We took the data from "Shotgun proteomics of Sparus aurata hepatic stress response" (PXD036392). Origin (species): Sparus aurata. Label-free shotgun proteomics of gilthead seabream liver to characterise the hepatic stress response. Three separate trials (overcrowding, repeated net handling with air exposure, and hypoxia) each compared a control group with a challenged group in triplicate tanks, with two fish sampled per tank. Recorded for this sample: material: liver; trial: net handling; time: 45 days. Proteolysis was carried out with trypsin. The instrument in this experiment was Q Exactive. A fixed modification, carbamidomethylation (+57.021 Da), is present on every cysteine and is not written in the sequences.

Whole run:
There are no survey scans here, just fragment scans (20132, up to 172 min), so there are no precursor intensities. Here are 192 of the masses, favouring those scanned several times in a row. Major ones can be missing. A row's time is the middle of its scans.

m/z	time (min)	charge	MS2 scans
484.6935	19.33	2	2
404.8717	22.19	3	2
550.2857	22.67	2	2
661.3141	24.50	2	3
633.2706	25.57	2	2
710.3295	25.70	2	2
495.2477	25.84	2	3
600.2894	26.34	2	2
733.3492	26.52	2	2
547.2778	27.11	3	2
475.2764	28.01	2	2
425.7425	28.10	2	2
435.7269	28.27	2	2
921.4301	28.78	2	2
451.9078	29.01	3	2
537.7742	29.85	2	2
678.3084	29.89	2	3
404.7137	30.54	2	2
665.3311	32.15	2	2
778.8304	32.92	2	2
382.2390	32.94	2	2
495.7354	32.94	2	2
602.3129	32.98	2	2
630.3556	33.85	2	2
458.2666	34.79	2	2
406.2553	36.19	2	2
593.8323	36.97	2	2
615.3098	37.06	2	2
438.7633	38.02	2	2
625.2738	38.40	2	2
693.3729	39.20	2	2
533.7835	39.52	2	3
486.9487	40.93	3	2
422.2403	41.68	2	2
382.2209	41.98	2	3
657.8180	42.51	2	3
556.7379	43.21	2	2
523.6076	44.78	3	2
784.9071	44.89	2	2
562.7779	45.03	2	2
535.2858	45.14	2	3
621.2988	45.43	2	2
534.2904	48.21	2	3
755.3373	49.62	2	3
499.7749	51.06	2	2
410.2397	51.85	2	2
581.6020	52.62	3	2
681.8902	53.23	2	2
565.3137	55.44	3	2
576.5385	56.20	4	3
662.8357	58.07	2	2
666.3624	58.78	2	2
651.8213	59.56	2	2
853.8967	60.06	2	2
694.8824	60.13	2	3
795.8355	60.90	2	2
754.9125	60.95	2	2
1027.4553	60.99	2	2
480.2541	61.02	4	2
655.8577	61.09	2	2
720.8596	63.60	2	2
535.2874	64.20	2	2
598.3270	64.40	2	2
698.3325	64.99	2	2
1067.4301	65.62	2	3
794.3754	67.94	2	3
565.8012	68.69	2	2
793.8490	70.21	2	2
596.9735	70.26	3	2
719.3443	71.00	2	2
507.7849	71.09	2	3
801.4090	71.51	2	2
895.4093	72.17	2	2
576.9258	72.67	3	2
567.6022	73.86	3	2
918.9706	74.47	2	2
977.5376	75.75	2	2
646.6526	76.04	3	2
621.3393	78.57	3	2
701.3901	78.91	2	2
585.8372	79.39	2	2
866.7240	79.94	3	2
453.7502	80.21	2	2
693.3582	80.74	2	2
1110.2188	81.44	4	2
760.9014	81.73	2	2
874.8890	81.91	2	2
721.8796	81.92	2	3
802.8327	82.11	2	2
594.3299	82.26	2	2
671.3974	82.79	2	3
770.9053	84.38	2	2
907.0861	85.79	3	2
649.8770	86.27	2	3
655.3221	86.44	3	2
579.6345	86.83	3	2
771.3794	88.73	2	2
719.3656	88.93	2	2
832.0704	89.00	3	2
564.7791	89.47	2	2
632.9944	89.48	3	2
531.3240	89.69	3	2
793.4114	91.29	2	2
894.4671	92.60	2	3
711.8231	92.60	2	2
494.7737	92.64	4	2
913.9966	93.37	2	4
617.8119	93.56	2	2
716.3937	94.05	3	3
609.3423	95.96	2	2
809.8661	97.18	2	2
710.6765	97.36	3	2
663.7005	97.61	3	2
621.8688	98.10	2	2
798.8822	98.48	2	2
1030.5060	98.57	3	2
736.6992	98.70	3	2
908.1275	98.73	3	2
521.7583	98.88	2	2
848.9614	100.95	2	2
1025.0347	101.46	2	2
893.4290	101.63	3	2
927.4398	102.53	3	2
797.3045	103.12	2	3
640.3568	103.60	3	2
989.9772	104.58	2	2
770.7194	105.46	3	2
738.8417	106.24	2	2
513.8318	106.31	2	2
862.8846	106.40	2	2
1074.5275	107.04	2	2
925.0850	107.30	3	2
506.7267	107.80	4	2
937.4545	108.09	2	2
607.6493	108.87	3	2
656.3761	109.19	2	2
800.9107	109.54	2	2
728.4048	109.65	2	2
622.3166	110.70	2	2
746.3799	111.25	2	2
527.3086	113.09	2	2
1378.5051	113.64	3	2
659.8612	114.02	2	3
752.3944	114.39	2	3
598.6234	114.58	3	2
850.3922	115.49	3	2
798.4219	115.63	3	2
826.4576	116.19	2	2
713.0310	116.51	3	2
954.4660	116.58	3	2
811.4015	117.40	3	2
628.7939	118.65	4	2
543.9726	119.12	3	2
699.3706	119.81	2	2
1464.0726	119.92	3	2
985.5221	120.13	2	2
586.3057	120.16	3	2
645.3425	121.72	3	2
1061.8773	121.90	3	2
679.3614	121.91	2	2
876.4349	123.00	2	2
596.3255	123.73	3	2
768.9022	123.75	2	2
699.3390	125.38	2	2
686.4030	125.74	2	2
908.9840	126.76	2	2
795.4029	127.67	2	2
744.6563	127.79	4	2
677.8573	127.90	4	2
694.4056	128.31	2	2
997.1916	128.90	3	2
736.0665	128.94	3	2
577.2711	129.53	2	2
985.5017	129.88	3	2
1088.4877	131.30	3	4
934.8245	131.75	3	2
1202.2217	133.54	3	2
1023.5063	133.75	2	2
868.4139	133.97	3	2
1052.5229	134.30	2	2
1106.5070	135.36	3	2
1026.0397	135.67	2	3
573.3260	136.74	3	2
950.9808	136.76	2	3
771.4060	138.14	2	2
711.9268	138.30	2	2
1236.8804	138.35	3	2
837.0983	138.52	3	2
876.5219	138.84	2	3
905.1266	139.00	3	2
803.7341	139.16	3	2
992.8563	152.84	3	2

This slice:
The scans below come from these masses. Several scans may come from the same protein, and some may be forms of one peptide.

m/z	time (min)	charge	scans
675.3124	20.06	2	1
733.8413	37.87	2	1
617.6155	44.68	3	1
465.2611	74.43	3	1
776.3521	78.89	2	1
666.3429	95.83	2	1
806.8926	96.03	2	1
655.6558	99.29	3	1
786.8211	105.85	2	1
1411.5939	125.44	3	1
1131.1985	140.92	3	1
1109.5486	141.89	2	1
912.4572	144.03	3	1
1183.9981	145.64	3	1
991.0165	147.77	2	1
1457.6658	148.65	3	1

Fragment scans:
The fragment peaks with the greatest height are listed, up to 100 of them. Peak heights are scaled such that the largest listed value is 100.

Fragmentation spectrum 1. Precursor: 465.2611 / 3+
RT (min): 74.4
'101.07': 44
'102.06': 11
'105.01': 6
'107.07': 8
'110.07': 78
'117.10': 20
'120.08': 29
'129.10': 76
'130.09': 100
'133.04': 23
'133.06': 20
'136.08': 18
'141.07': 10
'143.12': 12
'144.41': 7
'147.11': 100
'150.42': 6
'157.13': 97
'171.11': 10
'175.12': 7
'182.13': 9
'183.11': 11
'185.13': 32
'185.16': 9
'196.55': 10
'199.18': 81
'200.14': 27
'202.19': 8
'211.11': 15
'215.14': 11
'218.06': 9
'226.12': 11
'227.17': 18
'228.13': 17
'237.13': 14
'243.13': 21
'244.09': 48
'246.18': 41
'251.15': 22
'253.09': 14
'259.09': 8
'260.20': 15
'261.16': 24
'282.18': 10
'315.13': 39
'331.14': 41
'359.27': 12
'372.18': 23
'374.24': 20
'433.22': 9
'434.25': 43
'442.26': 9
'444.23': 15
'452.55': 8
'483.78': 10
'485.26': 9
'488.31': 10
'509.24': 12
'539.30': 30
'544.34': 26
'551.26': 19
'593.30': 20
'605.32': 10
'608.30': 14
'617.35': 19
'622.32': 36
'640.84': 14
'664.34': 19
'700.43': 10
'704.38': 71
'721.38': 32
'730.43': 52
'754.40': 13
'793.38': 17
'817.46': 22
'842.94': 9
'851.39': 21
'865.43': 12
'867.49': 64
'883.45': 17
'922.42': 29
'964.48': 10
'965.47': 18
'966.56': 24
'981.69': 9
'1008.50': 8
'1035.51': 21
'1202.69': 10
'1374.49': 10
Identified fragments: y1 147.11; y2 246.18; y3 359.27; y4 488.31; y5 617.35; y6 730.43; y7 867.49; y7^2+ 434.25; y8 966.56; y8^2+ 483.78; y10^2+ 605.32; y11^2+ 640.84; b2 185.13; b6 664.34; b9 1035.51; y1-18 129.10; y1-17 130.09; y9-17^2+ 539.30; a2 157.13; ADQ internal 315.13; LEE internal 372.18; LEEL internal 485.26; HLEE internal 509.24; imm(Q) 101.07; imm(E) 102.06; imm(H) 110.07
First choice: LADQVHLEELVK [almost certain]
From: Xaa-Pro dipeptidase (PEPD, A0A671XC45)

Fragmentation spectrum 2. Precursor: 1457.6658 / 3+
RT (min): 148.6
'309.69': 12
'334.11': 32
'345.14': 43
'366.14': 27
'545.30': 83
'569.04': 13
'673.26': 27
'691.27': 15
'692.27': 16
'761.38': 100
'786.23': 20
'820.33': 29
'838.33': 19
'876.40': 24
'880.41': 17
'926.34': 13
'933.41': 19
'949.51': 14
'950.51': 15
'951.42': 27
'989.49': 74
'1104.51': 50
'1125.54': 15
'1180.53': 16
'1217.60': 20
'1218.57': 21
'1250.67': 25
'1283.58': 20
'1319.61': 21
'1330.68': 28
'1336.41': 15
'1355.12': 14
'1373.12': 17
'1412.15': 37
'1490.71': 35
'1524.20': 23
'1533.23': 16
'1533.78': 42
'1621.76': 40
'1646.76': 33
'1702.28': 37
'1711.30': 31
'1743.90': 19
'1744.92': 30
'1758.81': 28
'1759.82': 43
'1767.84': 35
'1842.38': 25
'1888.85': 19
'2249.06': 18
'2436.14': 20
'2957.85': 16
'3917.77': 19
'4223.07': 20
Identified fragments: y5 545.30; y7 761.38; y8 876.40; y9 989.49; y10 1104.51; y11 1217.60; y12 1330.68; y13 1490.71; y14 1621.76; y15 1758.81; y19 2249.06; y22^2+ 1283.58; y29^2+ 1646.76; b3 345.14; b7 691.27; b8 838.33; b9 951.42; b11 1180.53; y30-17^2+ 1702.28; b7-18 673.26; b8-18 820.33; b9-18 933.41; y15 M+1 1759.82
First choice: TQDMGSAFIQTQQLNAAMADTFLEHMCLLDIDSEPTTAR [highly likely]
From: Pyruvate kinase (PKM, A0A671VT28)

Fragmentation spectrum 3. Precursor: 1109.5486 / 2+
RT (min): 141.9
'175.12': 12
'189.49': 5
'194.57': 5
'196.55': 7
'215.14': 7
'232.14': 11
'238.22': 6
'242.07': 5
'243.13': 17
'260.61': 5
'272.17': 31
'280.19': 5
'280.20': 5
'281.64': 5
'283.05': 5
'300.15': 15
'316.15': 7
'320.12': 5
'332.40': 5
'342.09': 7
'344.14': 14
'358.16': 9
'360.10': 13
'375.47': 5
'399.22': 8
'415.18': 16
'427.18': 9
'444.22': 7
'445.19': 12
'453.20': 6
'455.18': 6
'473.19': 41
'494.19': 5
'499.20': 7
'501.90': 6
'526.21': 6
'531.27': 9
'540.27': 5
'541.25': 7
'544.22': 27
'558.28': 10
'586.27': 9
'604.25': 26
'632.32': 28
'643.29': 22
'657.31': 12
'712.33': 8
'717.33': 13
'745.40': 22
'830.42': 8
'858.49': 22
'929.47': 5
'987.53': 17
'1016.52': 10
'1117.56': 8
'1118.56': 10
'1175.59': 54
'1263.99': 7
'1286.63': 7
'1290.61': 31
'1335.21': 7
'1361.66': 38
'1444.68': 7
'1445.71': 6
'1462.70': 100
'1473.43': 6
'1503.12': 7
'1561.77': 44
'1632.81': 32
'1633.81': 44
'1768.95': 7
Identified fragments: y1 175.12; y2 272.17; y4 531.27; y5 632.32; y6 745.40; y7 858.49; y8 987.53; y9 1118.56; y10 1175.59; y11 1290.61; y12 1361.66; y13 1462.70; y14 1561.77; y15 1632.81; b2 243.13; b3 358.16; b4 473.19; b5 586.27; b6 657.31; y13-18 1444.68; b4-18 455.18; a2 215.14; a4 445.19; a5 558.28; DIA internal 300.15; EDD-18 internal 342.09; DDI internal 344.14; EDD internal 360.10; DIAV internal 399.22; DDIA internal 415.18; y15 M+1 1633.81
First choice: IEDDIAVTADGMELLTCVPR [highly likely]
From: Xaa-Pro dipeptidase (PEPD, A0A671XC45)

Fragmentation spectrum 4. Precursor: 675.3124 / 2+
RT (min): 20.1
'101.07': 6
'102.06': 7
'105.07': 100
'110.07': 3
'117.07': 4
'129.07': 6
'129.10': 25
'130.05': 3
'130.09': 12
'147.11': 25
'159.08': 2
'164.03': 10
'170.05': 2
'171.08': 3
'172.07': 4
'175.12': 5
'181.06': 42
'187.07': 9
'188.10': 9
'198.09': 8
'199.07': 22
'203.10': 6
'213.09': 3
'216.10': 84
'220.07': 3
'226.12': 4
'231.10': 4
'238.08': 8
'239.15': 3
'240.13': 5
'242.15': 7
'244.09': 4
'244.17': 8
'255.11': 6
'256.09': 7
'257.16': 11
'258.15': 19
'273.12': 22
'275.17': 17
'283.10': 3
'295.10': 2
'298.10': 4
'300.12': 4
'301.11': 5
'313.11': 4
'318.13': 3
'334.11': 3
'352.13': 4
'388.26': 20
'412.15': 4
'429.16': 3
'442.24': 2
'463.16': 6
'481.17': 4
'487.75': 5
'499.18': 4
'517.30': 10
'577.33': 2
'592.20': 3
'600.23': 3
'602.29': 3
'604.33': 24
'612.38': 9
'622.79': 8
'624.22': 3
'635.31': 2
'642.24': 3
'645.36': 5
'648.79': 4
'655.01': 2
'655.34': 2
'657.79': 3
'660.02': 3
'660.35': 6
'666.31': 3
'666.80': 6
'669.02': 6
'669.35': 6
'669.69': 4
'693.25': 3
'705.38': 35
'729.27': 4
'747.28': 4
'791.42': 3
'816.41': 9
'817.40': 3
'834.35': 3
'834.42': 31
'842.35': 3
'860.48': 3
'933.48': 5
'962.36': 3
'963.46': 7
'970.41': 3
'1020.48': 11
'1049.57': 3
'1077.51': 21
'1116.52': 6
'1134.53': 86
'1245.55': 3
Identified fragments: y1 147.11; y2 275.17; y3 388.26; y4 517.30; y5 604.33; y6 705.38; y7 834.42; y8 963.46; y9 1020.48; y10 1077.51; y11 1134.53; b2 216.10; b3 273.12; b10 962.36; y1-18 129.10; y1-17 130.09; y2-18 257.16; y2-17 258.15; y7-18 816.41; y11-18 1116.52; y12-17 1245.55; y12-18^2+ 622.79; b2-18 198.09; b2-17 199.07; b3-18 255.11; b3-17 256.09; b4-17 313.11; b6-17 499.18; b8-17 729.27; a2 188.10; parent-18^2+ 666.31; parent-17^2+ 666.80; GE-28 internal 159.08; GGG internal 172.07; GE internal 187.07; ET-28 internal 203.10; ET-18 internal 213.09; ET internal 231.10; IQ internal 242.15; GGE internal 244.09; ETS-18 internal 300.12; GGGE internal 301.11; ETS internal 318.13; imm(Q) 101.07; imm(E) 102.06
First choice: SQGGGEETSEIQK [almost certain]
From: CD209 antigen-like protein C (LOC115577058, A0A671TGU2)

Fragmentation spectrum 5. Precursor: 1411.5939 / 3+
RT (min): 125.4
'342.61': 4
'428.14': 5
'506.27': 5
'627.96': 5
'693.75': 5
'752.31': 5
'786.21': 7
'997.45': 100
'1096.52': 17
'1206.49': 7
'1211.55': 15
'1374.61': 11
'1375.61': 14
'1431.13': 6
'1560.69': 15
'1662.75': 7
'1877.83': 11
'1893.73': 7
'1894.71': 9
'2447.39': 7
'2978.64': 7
Identified fragments: y4 506.27; y8 997.45; y9 1096.52; y10 1211.55; y11 1374.61; y12 1560.69; b18 1893.73; y11 M+1 1375.61
First choice: NEPDNHQSGGPEGEDCAVVNSYSQTWYDVPCSFAYPR [about even]
From: C-type lectin domain containing 1 (cldc1, A0A671YLQ2), if the peptide is right

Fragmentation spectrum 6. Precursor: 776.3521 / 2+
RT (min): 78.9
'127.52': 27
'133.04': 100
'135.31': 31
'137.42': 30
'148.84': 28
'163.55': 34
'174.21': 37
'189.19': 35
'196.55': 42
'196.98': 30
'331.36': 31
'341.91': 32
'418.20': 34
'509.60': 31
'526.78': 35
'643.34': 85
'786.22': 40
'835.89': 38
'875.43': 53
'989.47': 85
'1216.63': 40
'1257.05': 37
Identified fragments: y5 643.34; y7 875.43; y8 989.47; imm(C(cam)) 133.04
First choice: AMCSLNTMPEELR [highly likely]
From: Presequence protease, mitochondrial (PITRM1, A0A671YWV9)

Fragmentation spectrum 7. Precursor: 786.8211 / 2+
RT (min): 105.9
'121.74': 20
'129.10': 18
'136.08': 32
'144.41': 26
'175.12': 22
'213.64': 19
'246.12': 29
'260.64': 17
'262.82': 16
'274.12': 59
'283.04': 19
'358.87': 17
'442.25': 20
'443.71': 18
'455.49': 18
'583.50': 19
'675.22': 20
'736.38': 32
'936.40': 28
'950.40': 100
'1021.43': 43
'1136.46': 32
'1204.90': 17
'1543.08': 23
Identified fragments: y1 175.12; y7 950.40; y8 1021.43; y9 1136.46; b2 274.12; a2 246.12; imm(Y) 136.08
First choice: SWYDAPCSMNWR [highly likely]
From: CD209 antigen-like protein C (LOC115577058, A0A671TGU2)

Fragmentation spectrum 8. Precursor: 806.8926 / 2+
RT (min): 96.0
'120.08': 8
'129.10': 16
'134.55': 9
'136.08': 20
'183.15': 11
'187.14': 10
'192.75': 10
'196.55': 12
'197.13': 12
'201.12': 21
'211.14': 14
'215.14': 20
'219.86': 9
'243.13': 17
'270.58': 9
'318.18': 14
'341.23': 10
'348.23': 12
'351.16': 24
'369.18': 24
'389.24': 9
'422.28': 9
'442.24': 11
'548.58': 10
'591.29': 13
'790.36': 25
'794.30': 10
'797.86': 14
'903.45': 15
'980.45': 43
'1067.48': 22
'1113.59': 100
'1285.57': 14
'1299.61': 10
Identified fragments: y3 389.24; y8 980.45; y9 1067.48; y11 1285.57; b2 215.14; y1-18 129.10; b2-18 197.13; a2 187.14; imm(Y) 136.08
First choice: LTLSMSPDESYLEK [highly likely]
From: Presequence protease, mitochondrial (PITRM1, A0A671YWV9)

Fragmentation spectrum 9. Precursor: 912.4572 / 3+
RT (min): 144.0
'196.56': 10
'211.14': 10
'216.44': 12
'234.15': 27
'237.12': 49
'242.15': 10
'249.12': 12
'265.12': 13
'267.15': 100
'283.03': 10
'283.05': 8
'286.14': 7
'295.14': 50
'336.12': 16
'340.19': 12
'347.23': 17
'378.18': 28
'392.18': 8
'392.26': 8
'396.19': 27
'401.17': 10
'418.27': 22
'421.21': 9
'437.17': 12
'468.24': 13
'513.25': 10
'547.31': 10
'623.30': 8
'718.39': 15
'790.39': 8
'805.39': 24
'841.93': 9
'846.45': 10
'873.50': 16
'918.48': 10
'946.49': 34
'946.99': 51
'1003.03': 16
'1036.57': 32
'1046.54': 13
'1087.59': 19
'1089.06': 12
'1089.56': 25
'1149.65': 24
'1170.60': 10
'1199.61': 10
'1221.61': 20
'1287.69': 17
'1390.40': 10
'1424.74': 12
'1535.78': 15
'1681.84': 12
Identified fragments: y2 234.15; y3 347.23; y4 418.27; y5 547.31; y7 805.39; y8 918.48; y9 1046.54; y11 1287.69; y12 1424.74; y14 1681.84; y16^2+ 946.49; y17^2+ 1003.03; y19^2+ 1089.06; b2 295.14; b3 396.19; b3-18 378.18; a2 267.15; LP internal 211.14; TY-28 internal 237.12; LQ internal 242.15; FT internal 249.12; TY internal 265.12; GDL internal 286.14; YGD internal 336.12; PLE internal 340.19; TYGD internal 437.17; PLEQ internal 468.24; PLEQHL internal 718.39; y16^2+ M+1 946.99; y19^2+ M+1 1089.56
First choice: FFTYGDLPLEQHLQQIEEEALSK [almost certain]
From: Presequence protease, mitochondrial (PITRM1, A0A671YWV9)

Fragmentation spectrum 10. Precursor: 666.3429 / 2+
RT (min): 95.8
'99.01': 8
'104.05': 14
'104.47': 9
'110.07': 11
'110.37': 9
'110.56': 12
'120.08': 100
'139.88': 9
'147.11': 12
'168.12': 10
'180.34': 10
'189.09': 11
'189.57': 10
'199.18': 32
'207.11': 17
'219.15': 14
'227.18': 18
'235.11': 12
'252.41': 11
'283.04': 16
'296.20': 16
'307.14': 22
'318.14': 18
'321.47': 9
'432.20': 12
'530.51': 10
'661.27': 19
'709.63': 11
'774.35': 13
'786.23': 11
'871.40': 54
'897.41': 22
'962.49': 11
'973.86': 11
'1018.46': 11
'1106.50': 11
Identified fragments: y3 432.20; y5 661.27; y6 774.35; y7 871.40; b2 227.18; b3-18 296.20; a2 199.18; SF-28 internal 207.11; SF internal 235.11; imm(F) 120.08
First choice: LLSFPLNDCPR [almost certain]
From: Lysosomal acid phosphatase (ACP2, A0A671U5Z9)

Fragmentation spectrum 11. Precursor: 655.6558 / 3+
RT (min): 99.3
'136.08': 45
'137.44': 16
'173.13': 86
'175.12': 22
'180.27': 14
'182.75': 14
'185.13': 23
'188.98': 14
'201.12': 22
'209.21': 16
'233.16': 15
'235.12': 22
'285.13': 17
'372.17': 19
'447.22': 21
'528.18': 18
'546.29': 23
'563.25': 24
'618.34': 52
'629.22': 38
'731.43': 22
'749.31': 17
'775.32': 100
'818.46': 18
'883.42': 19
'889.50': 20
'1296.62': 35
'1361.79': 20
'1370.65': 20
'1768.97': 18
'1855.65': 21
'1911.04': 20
Identified fragments: y1 175.12; y5 618.34; y6 731.43; y7 818.46; y8 889.50; y11 1296.62; b2 201.12; a2 173.13; FSH internal 372.17; imm(Y) 136.08
First choice: TVPFSHEDYASLCVLAR [highly likely]
From: Presequence protease, mitochondrial (PITRM1, A0A671YWV9)

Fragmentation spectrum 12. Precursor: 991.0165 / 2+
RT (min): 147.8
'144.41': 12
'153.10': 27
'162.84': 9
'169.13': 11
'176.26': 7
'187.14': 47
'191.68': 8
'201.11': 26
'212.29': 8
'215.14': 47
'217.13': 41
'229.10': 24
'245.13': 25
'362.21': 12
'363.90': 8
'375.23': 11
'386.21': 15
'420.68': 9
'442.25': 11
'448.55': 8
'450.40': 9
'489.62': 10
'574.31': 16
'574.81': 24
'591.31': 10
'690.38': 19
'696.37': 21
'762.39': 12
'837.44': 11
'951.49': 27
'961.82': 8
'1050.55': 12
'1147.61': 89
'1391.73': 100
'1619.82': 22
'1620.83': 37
Identified fragments: y3 375.23; y5 591.31; y6 690.38; y7 837.44; y8 951.49; y9 1050.55; y10 1147.61; y10^2+ 574.31; y12 1391.73; y12^2+ 696.37; y14 1619.82; b2 215.14; b3 362.21; a2 187.14; PM-28 internal 201.11; FP-28 internal 217.13; PM internal 229.10; FP internal 245.13; y14 M+1 1620.83
First choice: TLFPMPFPVNFVSESIR [almost certain]
From: Presequence protease, mitochondrial (PITRM1, A0A671YWV9)

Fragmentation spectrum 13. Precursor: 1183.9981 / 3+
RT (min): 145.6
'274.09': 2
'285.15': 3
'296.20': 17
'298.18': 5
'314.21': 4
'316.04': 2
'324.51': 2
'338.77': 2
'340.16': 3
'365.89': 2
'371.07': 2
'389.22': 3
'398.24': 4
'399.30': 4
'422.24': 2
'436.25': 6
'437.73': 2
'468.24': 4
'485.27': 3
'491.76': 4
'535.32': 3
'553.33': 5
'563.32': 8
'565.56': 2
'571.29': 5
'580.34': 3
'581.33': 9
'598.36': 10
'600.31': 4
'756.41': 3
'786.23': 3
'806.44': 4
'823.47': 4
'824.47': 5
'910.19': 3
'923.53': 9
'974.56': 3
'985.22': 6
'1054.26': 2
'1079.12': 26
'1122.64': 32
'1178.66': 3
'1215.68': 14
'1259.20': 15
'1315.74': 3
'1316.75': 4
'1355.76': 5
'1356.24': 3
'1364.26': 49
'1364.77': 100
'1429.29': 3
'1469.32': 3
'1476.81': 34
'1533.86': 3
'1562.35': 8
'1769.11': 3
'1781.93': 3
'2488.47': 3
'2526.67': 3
Identified fragments: y6 600.31; y7 756.41; y9^2+ 491.76; y18^2+ 923.53; y21^2+ 1079.12; y22^2+ 1122.64; y23^2+ 1215.68; y24^2+ 1259.20; y25^2+ 1315.74; y26^2+ 1364.26; y28^2+ 1476.81; y30^2+ 1562.35; b3 314.21; b6 598.36; b8 823.47; y26-17^2+ 1355.76; b3-18 296.20; b6-18 580.34; b6-17 581.33; b8-17 806.44; LGN internal 285.15; PLS internal 298.18; NPQ internal 340.16; LLGN internal 398.24; PQPL internal 436.25; PLSWS internal 571.29; y26^2+ M+1 1364.77
First choice: VTLLGNPQPLSWSPLTPSAGLIVLLPERPSSPGR [highly likely]
From: Alpha-L-fucosidase (FUCA1, A0A671U477)

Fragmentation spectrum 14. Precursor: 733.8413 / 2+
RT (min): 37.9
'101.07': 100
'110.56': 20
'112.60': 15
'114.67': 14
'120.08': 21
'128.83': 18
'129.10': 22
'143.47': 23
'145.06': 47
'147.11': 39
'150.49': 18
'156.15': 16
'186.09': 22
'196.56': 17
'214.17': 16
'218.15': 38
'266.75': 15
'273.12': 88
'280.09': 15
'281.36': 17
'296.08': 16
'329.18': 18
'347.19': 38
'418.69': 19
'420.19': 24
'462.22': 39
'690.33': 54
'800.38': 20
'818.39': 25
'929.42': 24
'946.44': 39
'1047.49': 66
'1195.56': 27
Identified fragments: y1 147.11; y2 218.15; y3 347.19; y4 462.22; y6 690.33; y7 818.39; y8 946.44; y9 1047.49; b2 145.06; b3 273.12; b4 420.19; y1-18 129.10; y3-18 329.18; y7-18 800.38; y8-17 929.42; GQ internal 186.09; imm(Q) 101.07; imm(F) 120.08
First choice: SGQFTQQDIDEAK [almost certain]
From: Presequence protease, mitochondrial (PITRM1, A0A671YWV9)

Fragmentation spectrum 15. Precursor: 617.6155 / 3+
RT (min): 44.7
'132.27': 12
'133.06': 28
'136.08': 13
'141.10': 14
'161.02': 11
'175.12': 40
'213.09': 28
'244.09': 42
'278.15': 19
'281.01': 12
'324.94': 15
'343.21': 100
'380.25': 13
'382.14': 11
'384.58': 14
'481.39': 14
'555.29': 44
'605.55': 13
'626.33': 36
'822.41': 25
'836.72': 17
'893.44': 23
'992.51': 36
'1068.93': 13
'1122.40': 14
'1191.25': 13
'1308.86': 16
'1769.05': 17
Identified fragments: y1 175.12; y3 343.21; y5 555.29; y5^2+ 278.15; y6 626.33; b3 382.14
First choice: EDHVTCSPDALAPDPAR [highly likely]
From: Presequence protease, mitochondrial (PITRM1, A0A671YWV9)

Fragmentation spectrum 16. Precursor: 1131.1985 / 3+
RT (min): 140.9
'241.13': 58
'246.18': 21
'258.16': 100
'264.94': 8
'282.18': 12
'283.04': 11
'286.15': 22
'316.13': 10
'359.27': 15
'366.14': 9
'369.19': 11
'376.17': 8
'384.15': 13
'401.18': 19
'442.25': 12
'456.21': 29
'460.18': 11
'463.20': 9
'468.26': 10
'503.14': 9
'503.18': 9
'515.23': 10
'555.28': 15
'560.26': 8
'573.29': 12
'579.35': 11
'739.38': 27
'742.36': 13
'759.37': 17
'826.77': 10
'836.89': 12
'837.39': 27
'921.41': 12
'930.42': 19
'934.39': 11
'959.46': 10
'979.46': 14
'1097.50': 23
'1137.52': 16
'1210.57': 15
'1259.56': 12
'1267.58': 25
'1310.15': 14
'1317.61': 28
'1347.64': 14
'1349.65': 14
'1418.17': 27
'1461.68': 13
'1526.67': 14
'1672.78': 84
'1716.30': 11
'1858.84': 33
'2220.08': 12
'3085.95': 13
Identified fragments: y2 246.18; y3 359.27; y5 579.35; y6 739.38; y9 1097.50; y10 1210.57; y11 1347.64; y12 1461.68; y14 1672.78; y14^2+ 836.89; y16 1858.84; y17^2+ 979.46; y22^2+ 1267.58; b2 286.15; b3 401.18; b7 759.37; y16-17^2+ 921.41; a2 258.16; WE internal 316.13; PNNH internal 463.20
First choice: WVDGTSLVGGFWEVGEPNNHINEDCGYIVK [almost certain]
From: CD209 antigen-like protein C (LOC115577058, A0A671TGU2)

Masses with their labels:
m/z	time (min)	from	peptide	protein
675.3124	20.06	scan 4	SQGGGEETSEIQK	CD209 antigen-like protein C (A0A671TGU2)
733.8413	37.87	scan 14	SGQFTQQDIDEAK	PITRM1
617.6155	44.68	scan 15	EDHVTCSPDALAPDPAR	PITRM1
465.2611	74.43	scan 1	LADQVHLEELVK	PEPD
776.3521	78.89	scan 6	AMCSLNTMPEELR	PITRM1
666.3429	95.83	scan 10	LLSFPLNDCPR	ACP2
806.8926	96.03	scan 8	LTLSMSPDESYLEK	PITRM1
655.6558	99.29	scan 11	TVPFSHEDYASLCVLAR	PITRM1
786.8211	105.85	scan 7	SWYDAPCSMNWR	CD209 antigen-like protein C (A0A671TGU2)
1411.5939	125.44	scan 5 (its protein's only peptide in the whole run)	NEPDNHQSGGPEGEDCAVVNSYSQTWYDVPCSFAYPR (uncertain)	cldc1, if the peptide is right (rests on one peptide)
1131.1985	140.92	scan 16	WVDGTSLVGGFWEVGEPNNHINEDCGYIVK	CD209 antigen-like protein C (A0A671TGU2)
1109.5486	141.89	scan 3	IEDDIAVTADGMELLTCVPR	PEPD
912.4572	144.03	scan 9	FFTYGDLPLEQHLQQIEEEALSK	PITRM1
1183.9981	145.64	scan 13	VTLLGNPQPLSWSPLTPSAGLIVLLPERPSSPGR	FUCA1
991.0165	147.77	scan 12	TLFPMPFPVNFVSESIR	PITRM1
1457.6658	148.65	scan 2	TQDMGSAFIQTQQLNAAMADTFLEHMCLLDIDSEPTTAR	PKM

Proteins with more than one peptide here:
- Scans 1 and 3: 2 peptides of Xaa-Pro dipeptidase (PEPD, A0A671XC45). These scans cover residues 332-343 and 451-470 of its 494 residues.
- Scans 4, 7 and 16: 3 peptides of CD209 antigen-like protein C (LOC115577058, A0A671TGU2). These scans cover residues 81-93, 226-255 and 266-277 of its 294 residues.
- Scans 6, 8, 9, 11, 12, 14 and 15: 7 peptides of Presequence protease, mitochondrial (PITRM1, A0A671YWV9). These scans cover residues 263-285, 306-322, 498-511, 597-609, 844-877 and 932-944 of its 1025 residues.